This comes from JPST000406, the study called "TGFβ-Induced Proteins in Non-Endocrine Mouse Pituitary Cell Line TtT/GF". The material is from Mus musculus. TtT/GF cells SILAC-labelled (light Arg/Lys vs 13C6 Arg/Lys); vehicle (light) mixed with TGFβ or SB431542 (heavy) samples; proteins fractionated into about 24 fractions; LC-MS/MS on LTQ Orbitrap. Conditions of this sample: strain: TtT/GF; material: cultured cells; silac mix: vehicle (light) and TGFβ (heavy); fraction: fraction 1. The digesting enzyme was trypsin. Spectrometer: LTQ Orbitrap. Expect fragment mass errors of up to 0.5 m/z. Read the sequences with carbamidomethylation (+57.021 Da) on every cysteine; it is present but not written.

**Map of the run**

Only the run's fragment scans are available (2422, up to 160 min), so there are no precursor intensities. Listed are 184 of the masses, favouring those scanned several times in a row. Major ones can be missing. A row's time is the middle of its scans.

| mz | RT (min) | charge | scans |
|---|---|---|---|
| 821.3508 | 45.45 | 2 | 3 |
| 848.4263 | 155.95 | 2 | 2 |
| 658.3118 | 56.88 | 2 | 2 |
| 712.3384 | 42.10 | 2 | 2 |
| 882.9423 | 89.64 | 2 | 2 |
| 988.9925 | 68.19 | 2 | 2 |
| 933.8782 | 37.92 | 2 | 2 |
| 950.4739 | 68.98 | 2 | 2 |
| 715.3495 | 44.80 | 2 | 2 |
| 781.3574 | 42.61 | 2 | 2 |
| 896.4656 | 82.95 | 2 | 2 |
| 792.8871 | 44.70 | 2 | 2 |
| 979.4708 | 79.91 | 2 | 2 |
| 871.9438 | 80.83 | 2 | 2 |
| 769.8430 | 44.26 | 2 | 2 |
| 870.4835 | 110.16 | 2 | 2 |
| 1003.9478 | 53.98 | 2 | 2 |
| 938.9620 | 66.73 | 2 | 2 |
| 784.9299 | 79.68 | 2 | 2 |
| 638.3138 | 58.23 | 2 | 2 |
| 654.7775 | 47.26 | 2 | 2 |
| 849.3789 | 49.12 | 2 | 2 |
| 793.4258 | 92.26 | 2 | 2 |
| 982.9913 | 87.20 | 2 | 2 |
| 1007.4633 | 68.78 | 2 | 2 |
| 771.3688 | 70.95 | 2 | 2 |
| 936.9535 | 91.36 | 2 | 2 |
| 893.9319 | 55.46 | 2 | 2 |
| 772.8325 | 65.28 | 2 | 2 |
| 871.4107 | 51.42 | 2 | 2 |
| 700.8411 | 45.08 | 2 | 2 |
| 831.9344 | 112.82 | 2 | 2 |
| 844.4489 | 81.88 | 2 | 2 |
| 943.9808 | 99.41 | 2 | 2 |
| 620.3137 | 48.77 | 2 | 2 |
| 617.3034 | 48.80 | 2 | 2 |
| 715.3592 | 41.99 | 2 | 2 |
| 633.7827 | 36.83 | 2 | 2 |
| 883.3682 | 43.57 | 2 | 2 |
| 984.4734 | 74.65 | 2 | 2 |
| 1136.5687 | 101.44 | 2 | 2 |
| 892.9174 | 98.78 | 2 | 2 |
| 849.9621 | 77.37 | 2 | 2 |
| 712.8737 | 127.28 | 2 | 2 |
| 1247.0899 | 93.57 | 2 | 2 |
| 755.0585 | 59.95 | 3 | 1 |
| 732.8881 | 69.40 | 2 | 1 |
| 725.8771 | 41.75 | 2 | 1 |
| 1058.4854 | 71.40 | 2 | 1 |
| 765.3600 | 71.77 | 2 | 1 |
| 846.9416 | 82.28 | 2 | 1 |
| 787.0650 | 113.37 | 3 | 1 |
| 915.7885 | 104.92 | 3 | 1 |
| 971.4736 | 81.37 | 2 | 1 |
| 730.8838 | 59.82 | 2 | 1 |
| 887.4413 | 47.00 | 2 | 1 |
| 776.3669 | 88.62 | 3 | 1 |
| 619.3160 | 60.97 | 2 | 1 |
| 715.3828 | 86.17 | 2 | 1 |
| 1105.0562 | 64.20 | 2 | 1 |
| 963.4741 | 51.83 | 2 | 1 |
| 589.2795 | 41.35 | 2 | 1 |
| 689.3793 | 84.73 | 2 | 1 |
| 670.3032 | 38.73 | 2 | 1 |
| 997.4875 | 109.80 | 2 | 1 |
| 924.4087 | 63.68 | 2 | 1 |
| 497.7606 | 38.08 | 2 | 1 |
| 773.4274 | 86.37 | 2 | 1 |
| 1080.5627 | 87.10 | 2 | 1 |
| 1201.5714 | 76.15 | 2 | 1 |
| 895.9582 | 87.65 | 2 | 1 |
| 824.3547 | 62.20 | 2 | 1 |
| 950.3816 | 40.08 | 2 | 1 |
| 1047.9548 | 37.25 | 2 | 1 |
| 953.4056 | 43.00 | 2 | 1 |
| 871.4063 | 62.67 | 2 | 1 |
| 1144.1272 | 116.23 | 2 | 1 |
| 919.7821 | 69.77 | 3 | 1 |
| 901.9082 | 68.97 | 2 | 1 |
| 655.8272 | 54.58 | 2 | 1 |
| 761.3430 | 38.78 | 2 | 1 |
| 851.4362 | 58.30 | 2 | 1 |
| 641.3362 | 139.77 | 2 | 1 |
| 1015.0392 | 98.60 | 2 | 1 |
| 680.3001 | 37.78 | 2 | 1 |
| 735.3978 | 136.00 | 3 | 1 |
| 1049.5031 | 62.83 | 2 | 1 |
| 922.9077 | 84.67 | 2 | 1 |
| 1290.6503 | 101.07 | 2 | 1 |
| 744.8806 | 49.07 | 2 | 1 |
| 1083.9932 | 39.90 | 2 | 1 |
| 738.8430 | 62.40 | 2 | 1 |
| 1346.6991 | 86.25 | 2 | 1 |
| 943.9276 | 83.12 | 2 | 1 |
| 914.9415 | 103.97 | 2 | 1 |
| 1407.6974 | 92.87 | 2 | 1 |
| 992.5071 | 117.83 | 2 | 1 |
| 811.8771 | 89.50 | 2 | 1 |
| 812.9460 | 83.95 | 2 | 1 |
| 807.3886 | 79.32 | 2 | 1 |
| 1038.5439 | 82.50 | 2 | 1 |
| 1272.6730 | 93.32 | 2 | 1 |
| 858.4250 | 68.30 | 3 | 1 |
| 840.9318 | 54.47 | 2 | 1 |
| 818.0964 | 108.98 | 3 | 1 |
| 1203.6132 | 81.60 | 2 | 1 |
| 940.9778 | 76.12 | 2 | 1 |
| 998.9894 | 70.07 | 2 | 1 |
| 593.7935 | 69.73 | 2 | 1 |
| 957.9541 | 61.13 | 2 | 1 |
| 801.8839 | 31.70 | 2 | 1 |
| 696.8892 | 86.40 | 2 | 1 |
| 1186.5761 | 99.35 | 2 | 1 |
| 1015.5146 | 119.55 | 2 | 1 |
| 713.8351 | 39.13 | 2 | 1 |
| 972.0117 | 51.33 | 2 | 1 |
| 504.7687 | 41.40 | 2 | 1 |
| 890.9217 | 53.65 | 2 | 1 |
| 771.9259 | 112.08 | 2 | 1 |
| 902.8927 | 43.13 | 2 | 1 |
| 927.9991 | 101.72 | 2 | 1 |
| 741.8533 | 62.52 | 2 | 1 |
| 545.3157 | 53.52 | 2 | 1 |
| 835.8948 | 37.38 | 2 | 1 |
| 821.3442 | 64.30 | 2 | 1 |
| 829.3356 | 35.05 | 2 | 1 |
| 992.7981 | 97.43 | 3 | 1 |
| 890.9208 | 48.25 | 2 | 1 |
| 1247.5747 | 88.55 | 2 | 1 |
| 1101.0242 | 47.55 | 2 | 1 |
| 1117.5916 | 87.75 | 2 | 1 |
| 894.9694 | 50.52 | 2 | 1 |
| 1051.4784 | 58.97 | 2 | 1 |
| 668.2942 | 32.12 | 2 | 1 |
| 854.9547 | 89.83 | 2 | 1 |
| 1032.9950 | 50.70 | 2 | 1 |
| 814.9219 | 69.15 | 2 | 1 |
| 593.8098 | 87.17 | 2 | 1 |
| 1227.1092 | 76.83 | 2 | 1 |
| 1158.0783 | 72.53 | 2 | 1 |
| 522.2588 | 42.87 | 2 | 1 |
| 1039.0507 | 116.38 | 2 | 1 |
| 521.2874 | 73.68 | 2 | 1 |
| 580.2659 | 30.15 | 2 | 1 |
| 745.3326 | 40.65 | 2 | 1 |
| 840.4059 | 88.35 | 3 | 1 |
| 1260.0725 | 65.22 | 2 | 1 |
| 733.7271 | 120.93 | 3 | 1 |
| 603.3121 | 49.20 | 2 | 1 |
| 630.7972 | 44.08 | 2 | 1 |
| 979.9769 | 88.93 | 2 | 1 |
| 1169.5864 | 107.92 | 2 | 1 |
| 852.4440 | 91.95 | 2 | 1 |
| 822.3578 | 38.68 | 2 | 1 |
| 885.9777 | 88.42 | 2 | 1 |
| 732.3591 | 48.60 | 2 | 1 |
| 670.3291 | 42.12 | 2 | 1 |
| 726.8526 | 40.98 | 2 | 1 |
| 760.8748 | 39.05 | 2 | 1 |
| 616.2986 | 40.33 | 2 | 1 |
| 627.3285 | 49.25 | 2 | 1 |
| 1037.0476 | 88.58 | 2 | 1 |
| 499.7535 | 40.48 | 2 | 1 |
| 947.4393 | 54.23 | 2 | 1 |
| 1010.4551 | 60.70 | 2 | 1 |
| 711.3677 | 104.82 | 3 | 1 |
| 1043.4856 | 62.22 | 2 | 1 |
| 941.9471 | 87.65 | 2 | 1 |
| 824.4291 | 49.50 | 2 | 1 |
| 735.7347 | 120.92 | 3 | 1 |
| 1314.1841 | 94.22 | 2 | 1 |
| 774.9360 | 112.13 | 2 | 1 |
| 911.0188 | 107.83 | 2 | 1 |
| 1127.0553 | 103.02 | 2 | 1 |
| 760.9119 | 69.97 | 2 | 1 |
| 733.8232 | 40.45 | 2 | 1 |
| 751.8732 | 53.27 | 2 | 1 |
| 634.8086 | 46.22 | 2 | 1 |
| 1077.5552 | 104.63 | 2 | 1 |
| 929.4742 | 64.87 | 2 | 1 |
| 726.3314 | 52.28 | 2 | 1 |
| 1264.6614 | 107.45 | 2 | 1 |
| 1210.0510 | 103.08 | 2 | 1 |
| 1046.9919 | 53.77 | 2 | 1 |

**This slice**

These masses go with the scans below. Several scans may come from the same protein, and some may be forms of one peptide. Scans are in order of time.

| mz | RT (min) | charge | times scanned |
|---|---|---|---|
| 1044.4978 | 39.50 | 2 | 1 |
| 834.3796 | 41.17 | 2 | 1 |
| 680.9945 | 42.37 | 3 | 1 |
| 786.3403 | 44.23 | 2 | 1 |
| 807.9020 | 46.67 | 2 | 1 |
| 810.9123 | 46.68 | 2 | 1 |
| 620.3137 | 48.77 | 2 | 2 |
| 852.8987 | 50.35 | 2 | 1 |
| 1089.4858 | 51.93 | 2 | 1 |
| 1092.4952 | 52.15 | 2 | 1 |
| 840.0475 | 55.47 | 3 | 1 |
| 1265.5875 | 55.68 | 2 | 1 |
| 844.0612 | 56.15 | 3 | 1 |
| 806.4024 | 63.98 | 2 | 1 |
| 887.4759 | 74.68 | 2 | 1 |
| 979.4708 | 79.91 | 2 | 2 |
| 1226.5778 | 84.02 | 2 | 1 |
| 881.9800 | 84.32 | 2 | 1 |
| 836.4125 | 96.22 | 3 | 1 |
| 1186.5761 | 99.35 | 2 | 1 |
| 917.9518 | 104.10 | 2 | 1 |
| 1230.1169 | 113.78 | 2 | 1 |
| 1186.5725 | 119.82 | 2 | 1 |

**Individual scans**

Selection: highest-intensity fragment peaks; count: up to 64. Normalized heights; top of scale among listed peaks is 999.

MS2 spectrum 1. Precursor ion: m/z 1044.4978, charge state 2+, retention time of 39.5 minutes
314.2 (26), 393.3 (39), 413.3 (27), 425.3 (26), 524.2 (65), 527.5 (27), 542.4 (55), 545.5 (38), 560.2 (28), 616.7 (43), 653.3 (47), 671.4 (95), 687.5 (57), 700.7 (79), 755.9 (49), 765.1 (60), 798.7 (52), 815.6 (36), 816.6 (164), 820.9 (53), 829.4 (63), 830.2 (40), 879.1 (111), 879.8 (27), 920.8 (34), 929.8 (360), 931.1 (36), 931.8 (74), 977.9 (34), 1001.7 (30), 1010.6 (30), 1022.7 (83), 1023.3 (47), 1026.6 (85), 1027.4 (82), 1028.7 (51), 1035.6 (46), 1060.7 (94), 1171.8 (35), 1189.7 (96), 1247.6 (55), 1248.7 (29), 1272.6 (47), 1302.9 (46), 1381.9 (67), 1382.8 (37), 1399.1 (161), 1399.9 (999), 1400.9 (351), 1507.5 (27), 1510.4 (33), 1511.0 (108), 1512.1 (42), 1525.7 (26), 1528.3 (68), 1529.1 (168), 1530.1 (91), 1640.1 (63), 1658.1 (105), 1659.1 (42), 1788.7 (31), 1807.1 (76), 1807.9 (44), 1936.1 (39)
Candidate sequences:
1) TETVEEPLEEDEAAK[+6.0201]EEK[+6.0201], probability 0.99
Matched peaks:
b3-H2O 314.2
y3-H2O 393.3
b4-H2O 413.3
y4-H2O 527.5
b5-H2O 542.4
y4 545.5
y5 616.7
b6-H2O 671.4
y6 687.5
y12^2+ 700.7
y13^2+ 765.1
y7-H2O 798.7
y7 816.6
y15^2+ 879.1
y16^2+ 929.8
y8 931.8
b9-H2O 1010.6
b9 1028.7
y9 1060.7
y10-H2O 1171.8
y10 1189.7
b11 1272.6
y11 1302.9
y12-H2O 1381.9
y12 1399.9
y12 isotope 1400.9
y13-H2O 1511.0
y13 1529.1
y13 isotope 1530.1
y14-H2O 1640.1
y14 1658.1
y14 isotope 1659.1
b16 1807.1
b16 isotope 1807.9
b17 1936.1

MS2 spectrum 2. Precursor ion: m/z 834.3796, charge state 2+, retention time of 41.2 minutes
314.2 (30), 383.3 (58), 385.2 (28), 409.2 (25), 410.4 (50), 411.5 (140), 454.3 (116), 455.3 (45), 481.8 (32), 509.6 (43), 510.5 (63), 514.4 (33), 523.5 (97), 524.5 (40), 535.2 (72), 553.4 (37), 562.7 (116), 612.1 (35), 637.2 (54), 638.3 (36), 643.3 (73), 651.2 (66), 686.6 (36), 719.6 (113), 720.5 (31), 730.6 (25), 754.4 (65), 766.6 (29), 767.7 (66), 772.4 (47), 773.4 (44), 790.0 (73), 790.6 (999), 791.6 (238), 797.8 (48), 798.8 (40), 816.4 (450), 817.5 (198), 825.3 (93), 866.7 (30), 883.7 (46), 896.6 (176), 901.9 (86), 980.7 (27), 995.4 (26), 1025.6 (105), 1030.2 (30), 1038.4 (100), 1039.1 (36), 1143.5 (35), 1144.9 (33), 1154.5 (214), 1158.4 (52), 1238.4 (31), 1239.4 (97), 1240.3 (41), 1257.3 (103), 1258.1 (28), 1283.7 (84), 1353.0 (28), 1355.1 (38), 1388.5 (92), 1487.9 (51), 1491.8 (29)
Candidate sequences:
1) SPEAEEEEEQVMVR[+6.0201], probability 0.99
Matched peaks:
b3 314.2
b4 385.2
y3 411.5
y4 510.5
b5 514.4
b6 643.3
b7-H2O 754.4
b7 772.4
y13^2+ 790.6
precursor-H2O^2+ 825.3
y7 896.6
y8 1025.6
y9 1154.5
b10 1158.4
y10 1283.7
b12 1388.5
b13 1487.9

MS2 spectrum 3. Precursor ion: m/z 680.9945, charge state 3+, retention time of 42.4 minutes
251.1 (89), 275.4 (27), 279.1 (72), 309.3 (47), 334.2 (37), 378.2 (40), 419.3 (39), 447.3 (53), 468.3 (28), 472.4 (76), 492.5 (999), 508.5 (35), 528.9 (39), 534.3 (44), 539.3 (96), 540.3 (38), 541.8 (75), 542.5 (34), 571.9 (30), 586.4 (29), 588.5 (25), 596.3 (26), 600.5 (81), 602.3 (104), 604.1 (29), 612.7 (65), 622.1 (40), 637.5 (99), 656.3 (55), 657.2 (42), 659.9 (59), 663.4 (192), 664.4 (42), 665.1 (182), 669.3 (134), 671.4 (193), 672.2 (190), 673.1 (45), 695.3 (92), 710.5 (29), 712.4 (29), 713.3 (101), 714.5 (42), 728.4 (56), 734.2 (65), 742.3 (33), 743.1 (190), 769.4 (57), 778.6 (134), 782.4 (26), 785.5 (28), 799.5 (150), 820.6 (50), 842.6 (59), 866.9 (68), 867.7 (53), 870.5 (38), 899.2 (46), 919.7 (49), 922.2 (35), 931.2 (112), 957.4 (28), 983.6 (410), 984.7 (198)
Candidate sequences:
1) EEVQAGVDAANSAAQQYQR[+6.0201], probability 0.99
Matched peaks:
y2 309.3
b4-H2O 468.3
y3 472.4
b5-H2O 539.3
y10^2+ 571.9
b6-H2O 596.3
y4 600.5
y12^2+ 665.1
b7-H2O 695.3
b7 713.3
y5 728.4
y14^2+ 743.1
y15^2+ 778.6
y6 799.5
y16^2+ 842.6
y7 870.5
b18^2+ 931.2

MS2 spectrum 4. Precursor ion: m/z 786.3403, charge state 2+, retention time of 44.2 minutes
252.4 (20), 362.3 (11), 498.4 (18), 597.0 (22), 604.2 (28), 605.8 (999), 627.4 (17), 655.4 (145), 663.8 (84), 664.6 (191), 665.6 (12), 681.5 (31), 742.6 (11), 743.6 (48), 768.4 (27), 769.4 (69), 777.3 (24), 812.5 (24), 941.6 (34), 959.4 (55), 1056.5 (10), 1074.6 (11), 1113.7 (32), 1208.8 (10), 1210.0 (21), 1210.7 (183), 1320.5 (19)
Candidate sequences:
1) FDVPGDENAEMDAR[+6.0201], probability 0.99
Matched peaks:
y2 252.4
b3 362.3
y11-H2O^2+ 597.0
y11^2+ 605.8
y5 627.4
y12^2+ 655.4
y6-NH3 681.5
precursor-H2O^2+ 777.3
y7 812.5
y8 941.6
b10 1074.6
y10 1113.7
y11 1210.7

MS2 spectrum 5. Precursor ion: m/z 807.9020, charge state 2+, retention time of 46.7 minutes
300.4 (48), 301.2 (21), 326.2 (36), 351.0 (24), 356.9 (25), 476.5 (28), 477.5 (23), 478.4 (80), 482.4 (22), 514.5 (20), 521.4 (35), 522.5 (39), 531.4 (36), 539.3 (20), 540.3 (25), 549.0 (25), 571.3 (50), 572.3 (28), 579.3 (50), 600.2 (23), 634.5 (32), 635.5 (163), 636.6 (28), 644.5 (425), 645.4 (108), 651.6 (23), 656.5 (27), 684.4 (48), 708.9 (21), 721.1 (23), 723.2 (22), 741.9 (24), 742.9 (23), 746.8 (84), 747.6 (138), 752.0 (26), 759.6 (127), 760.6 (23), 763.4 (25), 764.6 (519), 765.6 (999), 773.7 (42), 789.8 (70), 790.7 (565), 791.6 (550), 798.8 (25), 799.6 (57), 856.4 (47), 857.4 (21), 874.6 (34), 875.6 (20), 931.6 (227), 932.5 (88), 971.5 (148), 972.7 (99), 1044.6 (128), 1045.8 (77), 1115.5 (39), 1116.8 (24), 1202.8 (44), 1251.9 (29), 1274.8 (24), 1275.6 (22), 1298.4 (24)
Candidate sequences:
1) LPSDSALGDDPASLTR, probability 0.99
Matched peaks:
y4 476.5
b5-H2O 482.4
b6 571.3
y6 644.5
y6 isotope 645.4
a7 656.5
b7 684.4
y7 759.6
y7 isotope 760.6
b9 856.4
y8 874.6
y8 isotope 875.6
y9 931.6
y9 isotope 932.5
b10 971.5
b10 isotope 972.7
y10 1044.6
y10 isotope 1045.8
y12 1202.8

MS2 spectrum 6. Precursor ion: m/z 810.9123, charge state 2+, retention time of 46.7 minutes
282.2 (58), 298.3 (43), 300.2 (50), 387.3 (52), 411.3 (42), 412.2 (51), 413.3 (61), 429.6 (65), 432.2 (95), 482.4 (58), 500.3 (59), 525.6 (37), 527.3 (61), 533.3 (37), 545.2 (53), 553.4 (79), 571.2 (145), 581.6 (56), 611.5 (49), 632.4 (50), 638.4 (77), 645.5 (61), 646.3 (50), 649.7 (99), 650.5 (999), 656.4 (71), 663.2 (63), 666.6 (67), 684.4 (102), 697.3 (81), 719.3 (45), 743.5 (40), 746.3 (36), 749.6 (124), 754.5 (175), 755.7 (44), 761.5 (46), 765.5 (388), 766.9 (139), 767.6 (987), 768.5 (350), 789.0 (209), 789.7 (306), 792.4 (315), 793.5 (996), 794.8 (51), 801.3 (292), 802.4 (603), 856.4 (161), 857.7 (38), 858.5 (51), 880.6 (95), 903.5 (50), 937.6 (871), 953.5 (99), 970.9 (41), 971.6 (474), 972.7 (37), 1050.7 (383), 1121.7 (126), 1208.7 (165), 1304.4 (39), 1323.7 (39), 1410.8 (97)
Relative to scan 5, the neutral mass is about 6.02 Da heavier. Shared peaks include scan 5's b6, b7, b9 and b10. Shifted by that mass: that scan's y6 to 650.5, y7 to 765.5, y8 to 880.6, y9 to 937.6, y10 to 1050.7.
Candidate sequences:
1) LPSDSALGDDPASLTR[+6.0201], probability 0.99
Matched peaks:
y2 282.2
b3 298.3
b4 413.3
b5 500.3
b6 571.2
y6-H2O 632.4
y6 650.5
a7 656.4
b7-H2O 666.6
b7 684.4
y15^2+ 754.5
y7 765.5
b9 856.4
y8 880.6
y9 937.6
b10-H2O 953.5
b10 971.6
b10 isotope 972.7
y10 1050.7
y11 1121.7
y12 1208.7
y13 1323.7
y14 1410.8

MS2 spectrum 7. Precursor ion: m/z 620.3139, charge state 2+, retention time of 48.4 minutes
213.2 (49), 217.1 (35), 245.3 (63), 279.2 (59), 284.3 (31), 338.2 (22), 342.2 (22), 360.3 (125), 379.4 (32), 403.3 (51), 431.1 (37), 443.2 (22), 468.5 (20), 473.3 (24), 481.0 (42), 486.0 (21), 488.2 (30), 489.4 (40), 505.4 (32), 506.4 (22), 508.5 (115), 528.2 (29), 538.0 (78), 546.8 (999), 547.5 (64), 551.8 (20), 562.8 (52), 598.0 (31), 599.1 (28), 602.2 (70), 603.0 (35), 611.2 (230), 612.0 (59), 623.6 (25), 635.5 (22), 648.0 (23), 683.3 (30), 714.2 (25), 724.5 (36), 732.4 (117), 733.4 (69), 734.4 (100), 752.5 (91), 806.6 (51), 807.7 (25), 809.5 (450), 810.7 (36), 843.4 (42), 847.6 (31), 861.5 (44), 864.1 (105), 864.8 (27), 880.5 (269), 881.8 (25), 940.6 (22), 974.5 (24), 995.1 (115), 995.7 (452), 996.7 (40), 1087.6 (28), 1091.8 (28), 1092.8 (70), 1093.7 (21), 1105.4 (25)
Candidate sequences:
1) FPDAGEDELLK[+6.0201], probability 0.99
Matched peaks:
a2 217.1
b2 245.3
b3-H2O 342.2
b3 360.3
y3 379.4
a4 403.3
b5 488.2
y4 508.5
y10^2+ 546.8
precursor-H2O^2+ 611.2
y5 623.6
b7 732.4
b7 isotope 733.4
y6-H2O 734.4
y6 752.5
y7 809.5
b8-H2O 843.4
b8 861.5
y8 880.5
b9 974.5
y9 995.7
y9 isotope 996.7
b10 1087.6
y10 1092.8
y10 isotope 1093.7

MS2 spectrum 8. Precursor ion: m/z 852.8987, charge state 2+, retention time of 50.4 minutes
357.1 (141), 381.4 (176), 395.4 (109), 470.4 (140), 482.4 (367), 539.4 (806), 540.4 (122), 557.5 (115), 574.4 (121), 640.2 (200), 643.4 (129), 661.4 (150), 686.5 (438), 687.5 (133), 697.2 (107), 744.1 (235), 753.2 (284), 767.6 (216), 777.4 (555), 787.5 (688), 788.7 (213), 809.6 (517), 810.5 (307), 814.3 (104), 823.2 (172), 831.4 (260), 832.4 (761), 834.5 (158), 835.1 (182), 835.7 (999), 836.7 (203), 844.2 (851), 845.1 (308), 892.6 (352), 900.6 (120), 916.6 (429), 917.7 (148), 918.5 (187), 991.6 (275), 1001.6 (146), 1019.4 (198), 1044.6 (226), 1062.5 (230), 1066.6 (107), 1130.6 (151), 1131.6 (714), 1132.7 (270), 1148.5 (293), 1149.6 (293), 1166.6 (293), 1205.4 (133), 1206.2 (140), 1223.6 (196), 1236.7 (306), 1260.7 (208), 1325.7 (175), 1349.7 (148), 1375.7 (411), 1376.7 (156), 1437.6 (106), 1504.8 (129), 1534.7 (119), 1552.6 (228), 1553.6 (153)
Candidate sequences:
1) SLEDESQETFGSLEK[+6.0201], probability 0.99
Matched peaks:
y3 395.4
y4 482.4
y5 539.4
y5 isotope 540.4
b5 574.4
b6-H2O 643.4
b6 661.4
y6 686.5
y6 isotope 687.5
y13^2+ 753.2
y7 787.5
y7 isotope 788.7
y14^2+ 809.6
precursor-H2O^2+ 844.2
y8 916.6
y8 isotope 917.7
b8 918.5
b9 1019.4
y9 1044.6
y10 1131.6
y10 isotope 1132.7
b10-H2O 1148.5
b10-NH3 1149.6
b10 1166.6
b11 1223.6
y11 1260.7
y12 1375.7
y12 isotope 1376.7
y13 1504.8
b14-H2O 1534.7
b14 1552.6
b14 isotope 1553.6

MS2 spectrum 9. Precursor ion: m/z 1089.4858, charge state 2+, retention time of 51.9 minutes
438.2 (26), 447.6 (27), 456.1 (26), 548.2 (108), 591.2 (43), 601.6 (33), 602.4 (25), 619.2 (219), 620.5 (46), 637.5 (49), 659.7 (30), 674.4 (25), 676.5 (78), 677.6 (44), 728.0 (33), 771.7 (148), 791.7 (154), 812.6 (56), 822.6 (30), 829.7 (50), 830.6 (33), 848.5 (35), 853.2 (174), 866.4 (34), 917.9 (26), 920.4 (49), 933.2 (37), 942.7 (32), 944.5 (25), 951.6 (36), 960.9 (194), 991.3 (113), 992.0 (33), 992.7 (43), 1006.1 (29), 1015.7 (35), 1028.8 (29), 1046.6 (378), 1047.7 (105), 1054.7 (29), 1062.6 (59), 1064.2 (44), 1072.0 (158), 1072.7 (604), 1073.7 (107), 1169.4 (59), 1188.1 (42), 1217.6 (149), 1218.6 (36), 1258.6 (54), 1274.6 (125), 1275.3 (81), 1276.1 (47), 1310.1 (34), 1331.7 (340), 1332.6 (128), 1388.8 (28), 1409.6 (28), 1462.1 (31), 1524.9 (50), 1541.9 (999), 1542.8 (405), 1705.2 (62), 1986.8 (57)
Candidate sequences:
1) EESQYPLGGPEAEDQMLER, probability 0.99
Matched peaks:
b4-H2O 456.1
y4 548.2
b5-H2O 619.2
b5-NH3 620.5
b5 637.5
y5 676.5
y5 isotope 677.6
y14^2+ 771.7
y6 791.7
b7-H2O 829.7
y15^2+ 853.2
y7 920.4
b9-NH3 944.5
y17^2+ 960.9
y8 991.3
y10 1217.6
y10 isotope 1218.6
b12 1258.6
y11 1274.6
y12 1331.7
y12 isotope 1332.6
y14-NH3 1524.9
y14 1541.9
y14 isotope 1542.8

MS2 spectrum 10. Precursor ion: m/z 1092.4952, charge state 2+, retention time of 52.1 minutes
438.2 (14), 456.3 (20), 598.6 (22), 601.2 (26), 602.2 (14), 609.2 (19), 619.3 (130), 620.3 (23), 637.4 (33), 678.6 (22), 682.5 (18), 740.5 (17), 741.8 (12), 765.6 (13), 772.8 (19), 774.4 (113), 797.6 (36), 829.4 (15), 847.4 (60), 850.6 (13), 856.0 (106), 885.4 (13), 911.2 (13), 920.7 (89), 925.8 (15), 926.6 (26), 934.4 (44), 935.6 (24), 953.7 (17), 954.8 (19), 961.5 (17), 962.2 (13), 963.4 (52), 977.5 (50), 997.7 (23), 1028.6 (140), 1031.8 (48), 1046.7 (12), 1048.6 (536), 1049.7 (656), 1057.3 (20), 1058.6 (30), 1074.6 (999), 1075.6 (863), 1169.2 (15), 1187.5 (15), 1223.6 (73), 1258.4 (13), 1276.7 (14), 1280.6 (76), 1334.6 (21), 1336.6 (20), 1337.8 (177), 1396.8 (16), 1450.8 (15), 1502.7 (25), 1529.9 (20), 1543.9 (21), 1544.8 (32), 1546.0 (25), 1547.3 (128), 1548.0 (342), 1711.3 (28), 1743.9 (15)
Compared with scan 9, this peptide measures about 6.02 Da heavier. Shared peaks include scan 9's b5. Shifted by that mass: scan 9's y5 to 682.5, y6 to 797.6, y7 to 926.6, y8 to 997.7, y10 to 1223.6.
Candidate sequences:
1) EESQYPLGGPEAEDQMLER[+6.0201], probability 0.99
Matched peaks:
b4-H2O 456.3
b5-H2O 619.3
b5 637.4
y5 682.5
y14^2+ 774.4
y6 797.6
y15^2+ 856.0
y7 926.6
b9 961.5
y8 997.7
b10 1058.6
y10 1223.6
y11 1280.6
y12 1337.8
b14 1502.7
y14 1548.0

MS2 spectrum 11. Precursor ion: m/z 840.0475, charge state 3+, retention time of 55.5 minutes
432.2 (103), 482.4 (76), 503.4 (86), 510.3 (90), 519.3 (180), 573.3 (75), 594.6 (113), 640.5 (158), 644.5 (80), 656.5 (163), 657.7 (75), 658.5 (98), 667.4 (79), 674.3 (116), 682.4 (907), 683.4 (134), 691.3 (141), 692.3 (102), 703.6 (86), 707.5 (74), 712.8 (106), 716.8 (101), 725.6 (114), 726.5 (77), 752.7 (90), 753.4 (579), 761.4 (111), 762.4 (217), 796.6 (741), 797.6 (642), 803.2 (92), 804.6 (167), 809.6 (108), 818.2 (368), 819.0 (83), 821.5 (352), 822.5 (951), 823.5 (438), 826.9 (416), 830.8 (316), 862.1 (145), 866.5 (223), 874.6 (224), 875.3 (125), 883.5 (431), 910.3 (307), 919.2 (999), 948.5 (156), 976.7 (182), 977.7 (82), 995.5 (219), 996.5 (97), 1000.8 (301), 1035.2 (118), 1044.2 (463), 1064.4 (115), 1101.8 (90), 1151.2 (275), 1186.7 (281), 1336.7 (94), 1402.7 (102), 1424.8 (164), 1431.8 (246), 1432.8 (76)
Candidate sequences:
1) DEFTNTCPSDKEVEIAYSDVAK, probability 0.99
Matched peaks:
y4 432.2
y5 519.3
y12-H2O^2+ 667.4
y6 682.4
y6 isotope 683.4
b6-NH3 691.3
b12^2+ 712.8
y7 753.4
b13^2+ 762.4
b14^2+ 826.9
y8 866.5
b15-H2O^2+ 874.6
b15^2+ 883.5
b16^2+ 919.2
y9 995.5
y9 isotope 996.5
b17^2+ 1000.8
b18-H2O^2+ 1035.2
b18^2+ 1044.2
y19^2+ 1064.4
b19^2+ 1101.8
b20^2+ 1151.2
b21^2+ 1186.7

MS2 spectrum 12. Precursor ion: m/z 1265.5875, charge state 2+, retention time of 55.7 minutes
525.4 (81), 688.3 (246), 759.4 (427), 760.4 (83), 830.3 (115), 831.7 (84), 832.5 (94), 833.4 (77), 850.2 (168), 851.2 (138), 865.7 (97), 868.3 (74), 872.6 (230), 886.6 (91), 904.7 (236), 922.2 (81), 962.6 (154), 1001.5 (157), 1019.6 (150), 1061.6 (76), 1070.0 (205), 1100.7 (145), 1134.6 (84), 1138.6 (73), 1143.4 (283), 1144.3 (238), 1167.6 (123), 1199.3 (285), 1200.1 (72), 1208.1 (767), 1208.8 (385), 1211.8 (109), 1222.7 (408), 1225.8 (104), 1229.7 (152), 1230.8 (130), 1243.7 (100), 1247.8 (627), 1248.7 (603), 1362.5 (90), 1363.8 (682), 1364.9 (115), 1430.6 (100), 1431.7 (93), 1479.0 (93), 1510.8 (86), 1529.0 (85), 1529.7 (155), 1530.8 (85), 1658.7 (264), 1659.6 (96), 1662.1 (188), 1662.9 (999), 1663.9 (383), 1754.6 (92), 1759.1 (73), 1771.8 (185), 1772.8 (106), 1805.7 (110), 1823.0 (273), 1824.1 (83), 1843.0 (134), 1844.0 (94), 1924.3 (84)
Candidate sequences:
1) DEFTNTCPSDK[+6.0201]EVEIAYSDVAK[+6.0201], probability 0.99
Matched peaks:
y5 525.4
y6 688.3
y7 759.4
y7 isotope 760.4
b7 868.3
y8 872.6
b15^2+ 886.6
y17^2+ 962.6
y9 1001.5
y18^2+ 1019.6
y19^2+ 1070.0
y10 1100.7
b10 1167.6
y21^2+ 1208.1
y11 1229.7
y11 isotope 1230.8
y12 1363.8
y12 isotope 1364.9
b12 1430.6
b12 isotope 1431.7
b13 1529.7
b13 isotope 1530.8
b14 1658.7
b14 isotope 1659.6
y15 1662.9
y15 isotope 1663.9
b15 1771.8
b15 isotope 1772.8
y16 1823.0
y16 isotope 1824.1

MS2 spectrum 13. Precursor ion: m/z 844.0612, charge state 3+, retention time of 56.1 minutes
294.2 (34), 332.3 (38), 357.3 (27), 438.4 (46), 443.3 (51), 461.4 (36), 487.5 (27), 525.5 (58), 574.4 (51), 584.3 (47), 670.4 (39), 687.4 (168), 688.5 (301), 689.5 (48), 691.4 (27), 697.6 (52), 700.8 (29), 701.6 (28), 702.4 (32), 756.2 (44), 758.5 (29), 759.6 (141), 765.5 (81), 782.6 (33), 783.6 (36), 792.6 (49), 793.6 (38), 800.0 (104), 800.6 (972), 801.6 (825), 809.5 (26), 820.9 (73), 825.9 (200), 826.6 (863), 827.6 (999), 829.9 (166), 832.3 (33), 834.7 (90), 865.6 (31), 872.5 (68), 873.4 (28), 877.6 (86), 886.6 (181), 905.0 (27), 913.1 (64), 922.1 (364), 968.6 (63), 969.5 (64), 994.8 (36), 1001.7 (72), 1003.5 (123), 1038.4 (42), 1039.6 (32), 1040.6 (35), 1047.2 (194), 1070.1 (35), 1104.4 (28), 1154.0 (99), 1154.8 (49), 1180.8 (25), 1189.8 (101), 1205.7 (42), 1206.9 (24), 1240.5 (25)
The same neutral mass as scan 12, at another charge and at about the same time. Recurring here: that scan's b15^2+, y5, y6, y7, y8, y9 and y19^2+.
Candidate sequences:
1) DEFTNTCPSDK[+6.0201]EVEIAYSDVAK[+6.0201], probability 0.99
Matched peaks:
y4 438.4
y5 525.5
y6-H2O 670.4
y6 688.5
y6 isotope 689.5
b6-NH3 691.4
y7 759.6
b13^2+ 765.5
y14^2+ 783.6
y21-H2O^3+ 800.0
b14^2+ 829.9
y15^2+ 832.3
y8 872.5
y8 isotope 873.4
b15-H2O^2+ 877.6
b15^2+ 886.6
b16^2+ 922.1
y9 1001.7
b17^2+ 1003.5
b18^2+ 1047.2
y19^2+ 1070.1
b20^2+ 1154.0
b21^2+ 1189.8

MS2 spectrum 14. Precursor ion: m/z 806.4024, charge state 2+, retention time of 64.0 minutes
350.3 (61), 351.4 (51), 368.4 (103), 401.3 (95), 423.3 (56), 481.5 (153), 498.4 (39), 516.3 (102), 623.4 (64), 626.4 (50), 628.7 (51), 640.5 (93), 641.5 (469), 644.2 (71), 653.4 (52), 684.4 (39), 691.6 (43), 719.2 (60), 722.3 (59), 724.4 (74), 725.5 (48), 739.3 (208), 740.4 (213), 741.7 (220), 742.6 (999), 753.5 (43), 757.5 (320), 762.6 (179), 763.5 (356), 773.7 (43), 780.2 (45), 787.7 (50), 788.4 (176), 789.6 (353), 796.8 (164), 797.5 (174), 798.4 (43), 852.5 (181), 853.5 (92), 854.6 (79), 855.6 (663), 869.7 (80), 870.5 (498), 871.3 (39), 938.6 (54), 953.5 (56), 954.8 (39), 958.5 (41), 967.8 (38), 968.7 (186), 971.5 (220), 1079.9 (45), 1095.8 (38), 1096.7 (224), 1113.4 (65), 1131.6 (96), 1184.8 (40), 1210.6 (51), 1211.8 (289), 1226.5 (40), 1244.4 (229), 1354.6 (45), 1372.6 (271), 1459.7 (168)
Candidate sequences:
1) GEDVDQLITCIQSK[+6.0201], probability 0.99
Matched peaks:
y3-H2O 350.3
y3 368.4
b4 401.3
y4 481.5
b5-H2O 498.4
b5 516.3
y5-H2O 623.4
b6-H2O 626.4
y5 641.5
b6 644.2
y6-H2O 724.4
b7-H2O 739.3
b7-NH3 740.4
y6 742.6
b7 757.5
precursor-H2O^2+ 797.5
b8-H2O 852.5
y7 855.6
b8 870.5
b8 isotope 871.3
b9-H2O 953.5
y8 968.7
b9 971.5
y9 1096.7
b10 1131.6
y10 1211.8
b12-H2O 1354.6
b12 1372.6
b13 1459.7

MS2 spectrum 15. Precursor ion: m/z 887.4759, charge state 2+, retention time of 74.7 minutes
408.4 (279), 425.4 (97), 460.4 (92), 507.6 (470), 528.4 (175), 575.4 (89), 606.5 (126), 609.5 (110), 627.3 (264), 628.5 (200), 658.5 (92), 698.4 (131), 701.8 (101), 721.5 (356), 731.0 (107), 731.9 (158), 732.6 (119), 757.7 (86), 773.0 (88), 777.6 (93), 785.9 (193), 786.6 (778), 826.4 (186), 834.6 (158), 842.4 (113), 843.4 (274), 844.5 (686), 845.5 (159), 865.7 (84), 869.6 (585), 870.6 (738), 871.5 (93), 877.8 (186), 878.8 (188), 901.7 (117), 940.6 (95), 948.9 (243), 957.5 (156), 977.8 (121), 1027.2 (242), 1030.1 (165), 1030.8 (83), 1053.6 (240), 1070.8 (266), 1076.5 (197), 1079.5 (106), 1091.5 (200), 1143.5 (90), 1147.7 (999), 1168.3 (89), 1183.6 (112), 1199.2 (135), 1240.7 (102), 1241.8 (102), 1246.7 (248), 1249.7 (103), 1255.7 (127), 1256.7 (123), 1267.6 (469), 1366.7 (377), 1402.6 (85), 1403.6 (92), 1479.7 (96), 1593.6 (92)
Candidate sequences:
1) SDPDLVAQNIDVVLNR[+6.0201], probability 0.99
Matched peaks:
y3 408.4
y4 507.6
b5 528.4
y5 606.5
b6-H2O 609.5
b6 627.3
b7 698.4
y6 721.5
y14^2+ 786.6
b8 826.4
y7 834.6
precursor-H2O^2+ 878.8
b9 940.6
b10 1053.6
y9 1076.5
y10 1147.7
y11 1246.7
b12-H2O 1249.7
b12 1267.6
b13 1366.7
b14 1479.7

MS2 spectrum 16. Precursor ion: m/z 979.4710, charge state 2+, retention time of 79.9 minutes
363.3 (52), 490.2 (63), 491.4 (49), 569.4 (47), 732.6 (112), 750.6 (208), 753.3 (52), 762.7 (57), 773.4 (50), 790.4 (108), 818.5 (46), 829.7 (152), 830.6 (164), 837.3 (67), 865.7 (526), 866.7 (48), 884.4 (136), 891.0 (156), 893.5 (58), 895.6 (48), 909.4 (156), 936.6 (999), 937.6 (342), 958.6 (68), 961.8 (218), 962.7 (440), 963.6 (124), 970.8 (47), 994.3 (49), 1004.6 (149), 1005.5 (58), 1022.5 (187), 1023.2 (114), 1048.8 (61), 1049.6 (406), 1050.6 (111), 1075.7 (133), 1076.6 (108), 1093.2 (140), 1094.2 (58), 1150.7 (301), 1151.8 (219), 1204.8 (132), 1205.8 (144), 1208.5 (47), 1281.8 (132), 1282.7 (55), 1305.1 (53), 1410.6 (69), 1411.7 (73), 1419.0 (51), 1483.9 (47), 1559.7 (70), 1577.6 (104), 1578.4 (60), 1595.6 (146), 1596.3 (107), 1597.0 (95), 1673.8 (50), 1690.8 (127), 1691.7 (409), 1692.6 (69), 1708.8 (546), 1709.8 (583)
Candidate sequences:
1) FLDGDEMTLADCNLLPK[+6.0201], probability 0.99
Matched peaks:
y3 363.3
y6 750.6
b7-H2O 790.4
y7 865.7
y7 isotope 866.7
b8 909.4
y8 936.6
y8 isotope 937.6
precursor-H2O^2+ 970.8
b9-H2O 1004.6
b9-H2O isotope 1005.5
b9 1022.5
y9 1049.6
y9 isotope 1050.6
y10 1150.7
y10 isotope 1151.8
b11 1208.5
y11 1281.8
y11 isotope 1282.7
y12 1410.6
y12 isotope 1411.7
b15-H2O 1690.8
b15-NH3 1691.7
b15-NH3 isotope 1692.6
b15 1708.8
b15 isotope 1709.8

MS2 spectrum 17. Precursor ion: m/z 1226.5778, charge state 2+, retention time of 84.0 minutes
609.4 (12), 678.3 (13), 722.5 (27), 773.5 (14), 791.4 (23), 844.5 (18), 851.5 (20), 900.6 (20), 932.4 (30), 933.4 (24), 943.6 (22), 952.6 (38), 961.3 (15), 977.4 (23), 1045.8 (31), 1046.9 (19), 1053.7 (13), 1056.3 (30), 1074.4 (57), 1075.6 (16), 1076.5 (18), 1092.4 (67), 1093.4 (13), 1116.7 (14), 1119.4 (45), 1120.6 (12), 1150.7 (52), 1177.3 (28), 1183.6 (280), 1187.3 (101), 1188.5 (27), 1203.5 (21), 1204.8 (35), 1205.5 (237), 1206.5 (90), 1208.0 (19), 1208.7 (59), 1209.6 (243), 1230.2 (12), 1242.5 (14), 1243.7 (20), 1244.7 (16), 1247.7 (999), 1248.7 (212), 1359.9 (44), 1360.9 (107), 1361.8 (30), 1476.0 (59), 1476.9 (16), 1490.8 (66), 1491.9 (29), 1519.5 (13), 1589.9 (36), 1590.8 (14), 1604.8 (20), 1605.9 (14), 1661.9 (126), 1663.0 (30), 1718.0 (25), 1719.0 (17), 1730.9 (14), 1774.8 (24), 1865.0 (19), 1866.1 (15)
Candidate sequences:
1) WMEACLGEDLPPTTELEEGLR[+6.0201], probability 0.99
Matched peaks:
y5 609.4
b5 678.3
y6 722.5
b6 791.4
y7 851.5
y8 952.6
b8 977.4
b9-H2O 1074.4
b9-H2O isotope 1075.6
b9 1092.4
b9 isotope 1093.4
y10 1150.7
b10 1205.5
b10 isotope 1206.5
y11 1247.7
y11 isotope 1248.7
y12 1360.9
y12 isotope 1361.8
y13 1476.0
y13 isotope 1476.9
y14 1604.8
y14 isotope 1605.9
y15 1661.9
y15 isotope 1663.0

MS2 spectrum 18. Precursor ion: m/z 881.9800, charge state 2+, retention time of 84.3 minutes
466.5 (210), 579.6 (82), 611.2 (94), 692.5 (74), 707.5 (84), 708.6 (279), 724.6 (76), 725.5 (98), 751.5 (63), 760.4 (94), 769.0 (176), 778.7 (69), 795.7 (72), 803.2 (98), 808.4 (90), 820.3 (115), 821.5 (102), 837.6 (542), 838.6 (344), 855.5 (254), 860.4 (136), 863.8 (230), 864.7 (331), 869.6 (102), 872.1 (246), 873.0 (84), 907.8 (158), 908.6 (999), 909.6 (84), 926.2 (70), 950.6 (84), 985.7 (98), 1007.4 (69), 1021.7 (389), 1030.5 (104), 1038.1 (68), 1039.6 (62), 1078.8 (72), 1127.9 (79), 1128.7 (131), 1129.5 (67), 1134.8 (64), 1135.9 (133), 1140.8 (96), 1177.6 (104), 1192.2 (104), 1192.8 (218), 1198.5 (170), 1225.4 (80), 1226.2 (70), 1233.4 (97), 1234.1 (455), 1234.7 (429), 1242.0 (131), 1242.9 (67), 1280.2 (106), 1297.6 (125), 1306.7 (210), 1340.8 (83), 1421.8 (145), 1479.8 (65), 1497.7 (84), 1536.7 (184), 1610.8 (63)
Candidate sequences:
1) LLDDNGNIAEELSILK[+6.0201], probability 0.99
Matched peaks:
y4 466.5
y6 708.6
b7-NH3 725.5
y14^2+ 769.0
y7 837.6
y7 isotope 838.6
b8 855.5
y8 908.6
y8 isotope 909.6
y9 1021.7
y10 1135.9
y11 1192.8
b12 1297.6
y12 1306.7
y13 1421.8
b14-H2O 1479.8
b14 1497.7
y14 1536.7
b15 1610.8

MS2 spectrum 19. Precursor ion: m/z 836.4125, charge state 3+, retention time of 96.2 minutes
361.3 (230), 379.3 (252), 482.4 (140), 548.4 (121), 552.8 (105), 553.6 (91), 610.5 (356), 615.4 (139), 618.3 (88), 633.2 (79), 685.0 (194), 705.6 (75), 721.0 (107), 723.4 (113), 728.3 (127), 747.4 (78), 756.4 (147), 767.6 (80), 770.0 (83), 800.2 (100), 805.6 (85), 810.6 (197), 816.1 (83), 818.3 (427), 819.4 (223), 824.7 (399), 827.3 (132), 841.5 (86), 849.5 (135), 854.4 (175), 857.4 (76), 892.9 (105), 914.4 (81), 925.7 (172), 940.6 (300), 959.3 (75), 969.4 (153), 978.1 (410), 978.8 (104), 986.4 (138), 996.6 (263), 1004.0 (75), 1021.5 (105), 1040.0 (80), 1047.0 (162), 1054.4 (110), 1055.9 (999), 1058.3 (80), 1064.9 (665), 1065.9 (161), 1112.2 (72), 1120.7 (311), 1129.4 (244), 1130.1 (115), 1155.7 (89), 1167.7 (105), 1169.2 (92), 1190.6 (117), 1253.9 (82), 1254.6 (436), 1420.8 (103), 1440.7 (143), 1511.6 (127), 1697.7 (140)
Candidate sequences:
1) AVEEGELLQDAVGEAWSLGSSEPK[+6.0201], probability 0.99
Matched peaks:
y3-H2O 361.3
y3 379.3
y6 610.5
b6 615.4
y7-H2O 705.6
b14^2+ 721.0
y7 723.4
b7 728.3
b15-H2O^2+ 747.4
b15^2+ 756.4
y15^2+ 770.0
y8 810.6
b8 841.5
b16^2+ 849.5
b17^2+ 892.9
b18-H2O^2+ 940.6
b9 969.4
b19^2+ 978.1
y9 996.6
b20^2+ 1021.5
y20^2+ 1040.0
b21-H2O^2+ 1055.9
b21^2+ 1064.9
b22-H2O^2+ 1120.7
b22^2+ 1129.4
b11 1155.7
y22^2+ or b23-H2O^2+ 1169.2
b12 1254.6
b14 1440.7
b15 1511.6
b16 1697.7

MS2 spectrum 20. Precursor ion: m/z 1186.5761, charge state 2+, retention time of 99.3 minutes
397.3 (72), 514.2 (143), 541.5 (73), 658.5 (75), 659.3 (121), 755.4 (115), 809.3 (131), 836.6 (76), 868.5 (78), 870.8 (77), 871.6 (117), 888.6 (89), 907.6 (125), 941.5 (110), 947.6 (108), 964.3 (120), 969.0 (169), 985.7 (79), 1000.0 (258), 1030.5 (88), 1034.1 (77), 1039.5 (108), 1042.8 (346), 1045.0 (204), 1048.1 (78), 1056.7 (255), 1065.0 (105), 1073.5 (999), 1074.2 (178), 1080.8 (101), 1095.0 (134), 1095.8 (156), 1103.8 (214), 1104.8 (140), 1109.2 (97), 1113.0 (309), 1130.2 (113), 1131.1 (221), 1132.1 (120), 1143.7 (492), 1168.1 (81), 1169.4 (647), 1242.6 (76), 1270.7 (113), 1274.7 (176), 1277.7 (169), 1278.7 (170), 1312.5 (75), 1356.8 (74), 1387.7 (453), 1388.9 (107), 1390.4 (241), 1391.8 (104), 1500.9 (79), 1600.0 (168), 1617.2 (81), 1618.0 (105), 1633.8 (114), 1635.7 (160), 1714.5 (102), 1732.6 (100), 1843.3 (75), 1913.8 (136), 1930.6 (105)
Candidate sequences:
1) ELTNDGELILTMTADDVVCTR[+6.0201], probability 0.98
Matched peaks:
y4 541.5
y6 755.4
y7 870.8
y8 941.5
b9 985.7
y9 1042.8
y19-H2O^2+ 1056.7
y11 1274.7
b12-H2O 1312.5
y12 1387.7
y13 1500.9
b15 1618.0
b16 1732.6

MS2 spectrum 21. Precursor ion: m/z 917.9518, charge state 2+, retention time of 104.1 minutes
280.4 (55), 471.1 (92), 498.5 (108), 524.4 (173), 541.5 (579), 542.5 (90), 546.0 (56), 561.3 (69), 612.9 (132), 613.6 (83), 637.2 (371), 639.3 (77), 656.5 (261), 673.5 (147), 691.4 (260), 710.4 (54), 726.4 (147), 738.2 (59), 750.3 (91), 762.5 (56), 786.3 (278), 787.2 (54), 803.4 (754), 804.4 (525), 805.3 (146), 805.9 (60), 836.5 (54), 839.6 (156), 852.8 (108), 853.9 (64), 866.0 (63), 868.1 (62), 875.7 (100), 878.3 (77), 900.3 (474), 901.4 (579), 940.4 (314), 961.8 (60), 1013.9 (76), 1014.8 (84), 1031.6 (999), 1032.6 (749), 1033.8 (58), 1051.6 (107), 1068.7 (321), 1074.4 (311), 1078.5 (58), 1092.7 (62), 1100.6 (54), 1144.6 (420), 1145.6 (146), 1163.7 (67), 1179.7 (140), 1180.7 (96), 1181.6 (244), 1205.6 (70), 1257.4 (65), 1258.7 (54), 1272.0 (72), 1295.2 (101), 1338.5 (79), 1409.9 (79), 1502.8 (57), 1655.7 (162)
Candidate sequences:
1) FADDELIIDFDNFVR[+6.0201], probability 0.99
Matched peaks:
y2 280.4
y4-NH3 524.4
y4 541.5
y4 isotope 542.5
b5-NH3 561.3
y5-NH3 639.3
y5 656.5
b6-H2O 673.5
b6 691.4
y6 803.4
y8 1031.6
y9 1144.6
y9 isotope 1145.6
b10 1179.7
b10 isotope 1180.7

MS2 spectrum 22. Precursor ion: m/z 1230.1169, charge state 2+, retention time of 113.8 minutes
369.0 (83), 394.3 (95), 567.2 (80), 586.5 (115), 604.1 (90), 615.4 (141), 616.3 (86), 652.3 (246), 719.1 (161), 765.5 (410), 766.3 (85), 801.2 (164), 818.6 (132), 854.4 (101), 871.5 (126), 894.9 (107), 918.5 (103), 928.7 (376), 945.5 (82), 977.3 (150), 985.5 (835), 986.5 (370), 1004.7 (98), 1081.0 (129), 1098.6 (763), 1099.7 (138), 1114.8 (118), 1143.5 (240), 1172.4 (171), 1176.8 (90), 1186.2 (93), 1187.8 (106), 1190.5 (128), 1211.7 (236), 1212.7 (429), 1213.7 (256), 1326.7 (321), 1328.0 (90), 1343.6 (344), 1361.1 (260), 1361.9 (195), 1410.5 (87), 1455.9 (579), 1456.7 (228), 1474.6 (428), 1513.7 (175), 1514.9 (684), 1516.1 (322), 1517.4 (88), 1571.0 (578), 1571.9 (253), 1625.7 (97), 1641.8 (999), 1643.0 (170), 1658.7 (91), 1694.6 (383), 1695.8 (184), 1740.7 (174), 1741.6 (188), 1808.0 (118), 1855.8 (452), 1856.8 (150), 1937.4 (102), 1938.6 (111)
Candidate sequences:
1) VGQTAFDVADEDILGYLEELQK[+6.0201], probability 0.99
Matched peaks:
y3 394.3
b6-H2O 586.5
y5 652.3
b7 719.1
y6 765.5
b8 818.6
b9-H2O 871.5
y7 or y16^2+ 928.7
y8 985.5
y8 isotope 986.5
b10 1004.7
y9 1098.6
y9 isotope 1099.7
y10 1211.7
y11 1326.7
b13-H2O 1343.6
y12 1455.9
b14 1474.6
b15-H2O 1513.7
y13 1571.0
y13 isotope 1571.9
y14 1641.8
y14 isotope 1643.0
b16 1694.6
b16 isotope 1695.8
y15 1740.7
y15 isotope 1741.6
b17 1808.0
y16 1855.8
y16 isotope 1856.8

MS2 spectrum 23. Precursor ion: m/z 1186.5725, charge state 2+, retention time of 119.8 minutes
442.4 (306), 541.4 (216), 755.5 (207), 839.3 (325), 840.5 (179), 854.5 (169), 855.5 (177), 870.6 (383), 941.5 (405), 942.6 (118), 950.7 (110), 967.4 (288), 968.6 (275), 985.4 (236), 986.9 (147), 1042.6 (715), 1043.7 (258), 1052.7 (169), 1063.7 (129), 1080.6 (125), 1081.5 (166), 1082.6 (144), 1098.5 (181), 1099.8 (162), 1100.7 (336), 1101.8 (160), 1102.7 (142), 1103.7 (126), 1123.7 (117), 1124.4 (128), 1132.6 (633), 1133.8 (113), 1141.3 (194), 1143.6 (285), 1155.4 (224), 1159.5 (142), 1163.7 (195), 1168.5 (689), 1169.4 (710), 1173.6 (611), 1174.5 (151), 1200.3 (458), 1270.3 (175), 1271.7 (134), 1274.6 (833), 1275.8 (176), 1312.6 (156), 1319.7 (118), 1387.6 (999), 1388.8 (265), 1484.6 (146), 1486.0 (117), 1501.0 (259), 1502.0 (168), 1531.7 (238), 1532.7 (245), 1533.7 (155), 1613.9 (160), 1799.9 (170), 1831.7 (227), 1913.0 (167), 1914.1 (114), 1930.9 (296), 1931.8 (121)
Same precursor as scan 20, but 20 min later. Shared peaks include that scan's y4, y6, y7, y8, y9, y11, y12 and y13.
Candidate sequences:
1) ELTNDGELILTMTADDVVCTR[+6.0201], probability 0.99
Matched peaks:
y3 442.4
y4 541.4
y6 755.5
b8-H2O 854.5
b8-NH3 855.5
y7 870.6
y8 941.5
y8 isotope 942.6
b9-H2O 967.4
b9 985.4
y9 1042.6
y9 isotope 1043.7
b10-H2O 1080.6
b10-NH3 1081.5
b10-NH3 isotope 1082.6
b10 1098.5
y10 1173.6
y10 isotope 1174.5
y11 1274.6
y11 isotope 1275.8
b12-H2O 1312.6
y12 1387.6
y12 isotope 1388.8
y13 1501.0
y13 isotope 1502.0
y14 1613.9
y16 1799.9
b17 1831.7
b18-H2O 1913.0
b18-H2O isotope 1914.1
b18 1930.9
b18 isotope 1931.8

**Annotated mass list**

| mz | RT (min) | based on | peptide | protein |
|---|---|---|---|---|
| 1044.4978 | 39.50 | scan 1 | TETVEEPLEEDEAAK[+6.0201]EEK[+6.0201] | Hsp90b1 |
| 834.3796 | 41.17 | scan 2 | SPEAEEEEEQVMVR[+6.0201] | Nes |
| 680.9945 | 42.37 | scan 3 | EEVQAGVDAANSAAQQYQR[+6.0201] | Iqgap1 |
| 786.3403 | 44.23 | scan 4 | FDVPGDENAEMDAR[+6.0201] | Iqgap1 |
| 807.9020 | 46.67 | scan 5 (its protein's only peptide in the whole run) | LPSDSALGDDPASLTR | Mgat1 (rests on one peptide) |
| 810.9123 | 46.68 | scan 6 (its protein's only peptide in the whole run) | LPSDSALGDDPASLTR[+6.0201] | Mgat1 (rests on one peptide) |
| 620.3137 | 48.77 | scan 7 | FPDAGEDELLK[+6.0201] | Iqgap1 |
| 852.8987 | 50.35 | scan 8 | SLEDESQETFGSLEK[+6.0201] | Nes |
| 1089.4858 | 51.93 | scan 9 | EESQYPLGGPEAEDQMLER | Nes |
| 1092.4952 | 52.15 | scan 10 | EESQYPLGGPEAEDQMLER[+6.0201] | Nes |
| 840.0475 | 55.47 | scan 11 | DEFTNTCPSDKEVEIAYSDVAK | Clic4 |
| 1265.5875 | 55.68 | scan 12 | DEFTNTCPSDK[+6.0201]EVEIAYSDVAK[+6.0201] | Clic4 |
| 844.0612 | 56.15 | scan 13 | DEFTNTCPSDK[+6.0201]EVEIAYSDVAK[+6.0201] | Clic4 |
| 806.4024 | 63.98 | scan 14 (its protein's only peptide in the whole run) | GEDVDQLITCIQSK[+6.0201] | Pdxdc1 (rests on one peptide) |
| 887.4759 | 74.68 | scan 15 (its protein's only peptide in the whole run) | SDPDLVAQNIDVVLNR[+6.0201] | Nxf1 (rests on one peptide) |
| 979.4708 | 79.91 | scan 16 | FLDGDEMTLADCNLLPK[+6.0201] | Clic4 |
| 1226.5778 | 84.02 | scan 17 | WMEACLGEDLPPTTELEEGLR[+6.0201] | Iqgap1 |
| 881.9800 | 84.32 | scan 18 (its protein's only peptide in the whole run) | LLDDNGNIAEELSILK[+6.0201] | Selenof (rests on one peptide) |
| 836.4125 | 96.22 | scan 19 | AVEEGELLQDAVGEAWSLGSSEPK[+6.0201] | Nes |
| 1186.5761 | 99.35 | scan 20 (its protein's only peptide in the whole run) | ELTNDGELILTMTADDVVCTR[+6.0201] | Crabp2 (rests on one peptide) |
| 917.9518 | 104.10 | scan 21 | FADDELIIDFDNFVR[+6.0201] | Capn2 |
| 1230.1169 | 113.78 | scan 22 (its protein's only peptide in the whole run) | VGQTAFDVADEDILGYLEELQK[+6.0201] | Ppp1r12a (rests on one peptide) |
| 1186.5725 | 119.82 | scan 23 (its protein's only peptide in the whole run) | ELTNDGELILTMTADDVVCTR[+6.0201] | Crabp2 (rests on one peptide) |

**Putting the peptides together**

- Scans 2, 8, 9, 10 and 19: 4 peptides of Nestin (Nes, Q6P5H2). These scans cover residues 658-676, 963-976, 1010-1024 and 1271-1294 of its 1864 residues.
- Scans 3, 4, 7 and 17: 4 peptides of Ras GTPase-activating-like protein IQGAP1 (Iqgap1, Q9JKF1). These scans cover residues 53-73, 369-387, 1175-1185 and 1369-1382 of its 1657 residues.
- Scans 11, 12, 13 and 16: 2 peptides of Chloride intracellular channel protein 4 (Clic4, Q9QYB1). These scans cover residues 178-194 and 228-249 of its 253 residues.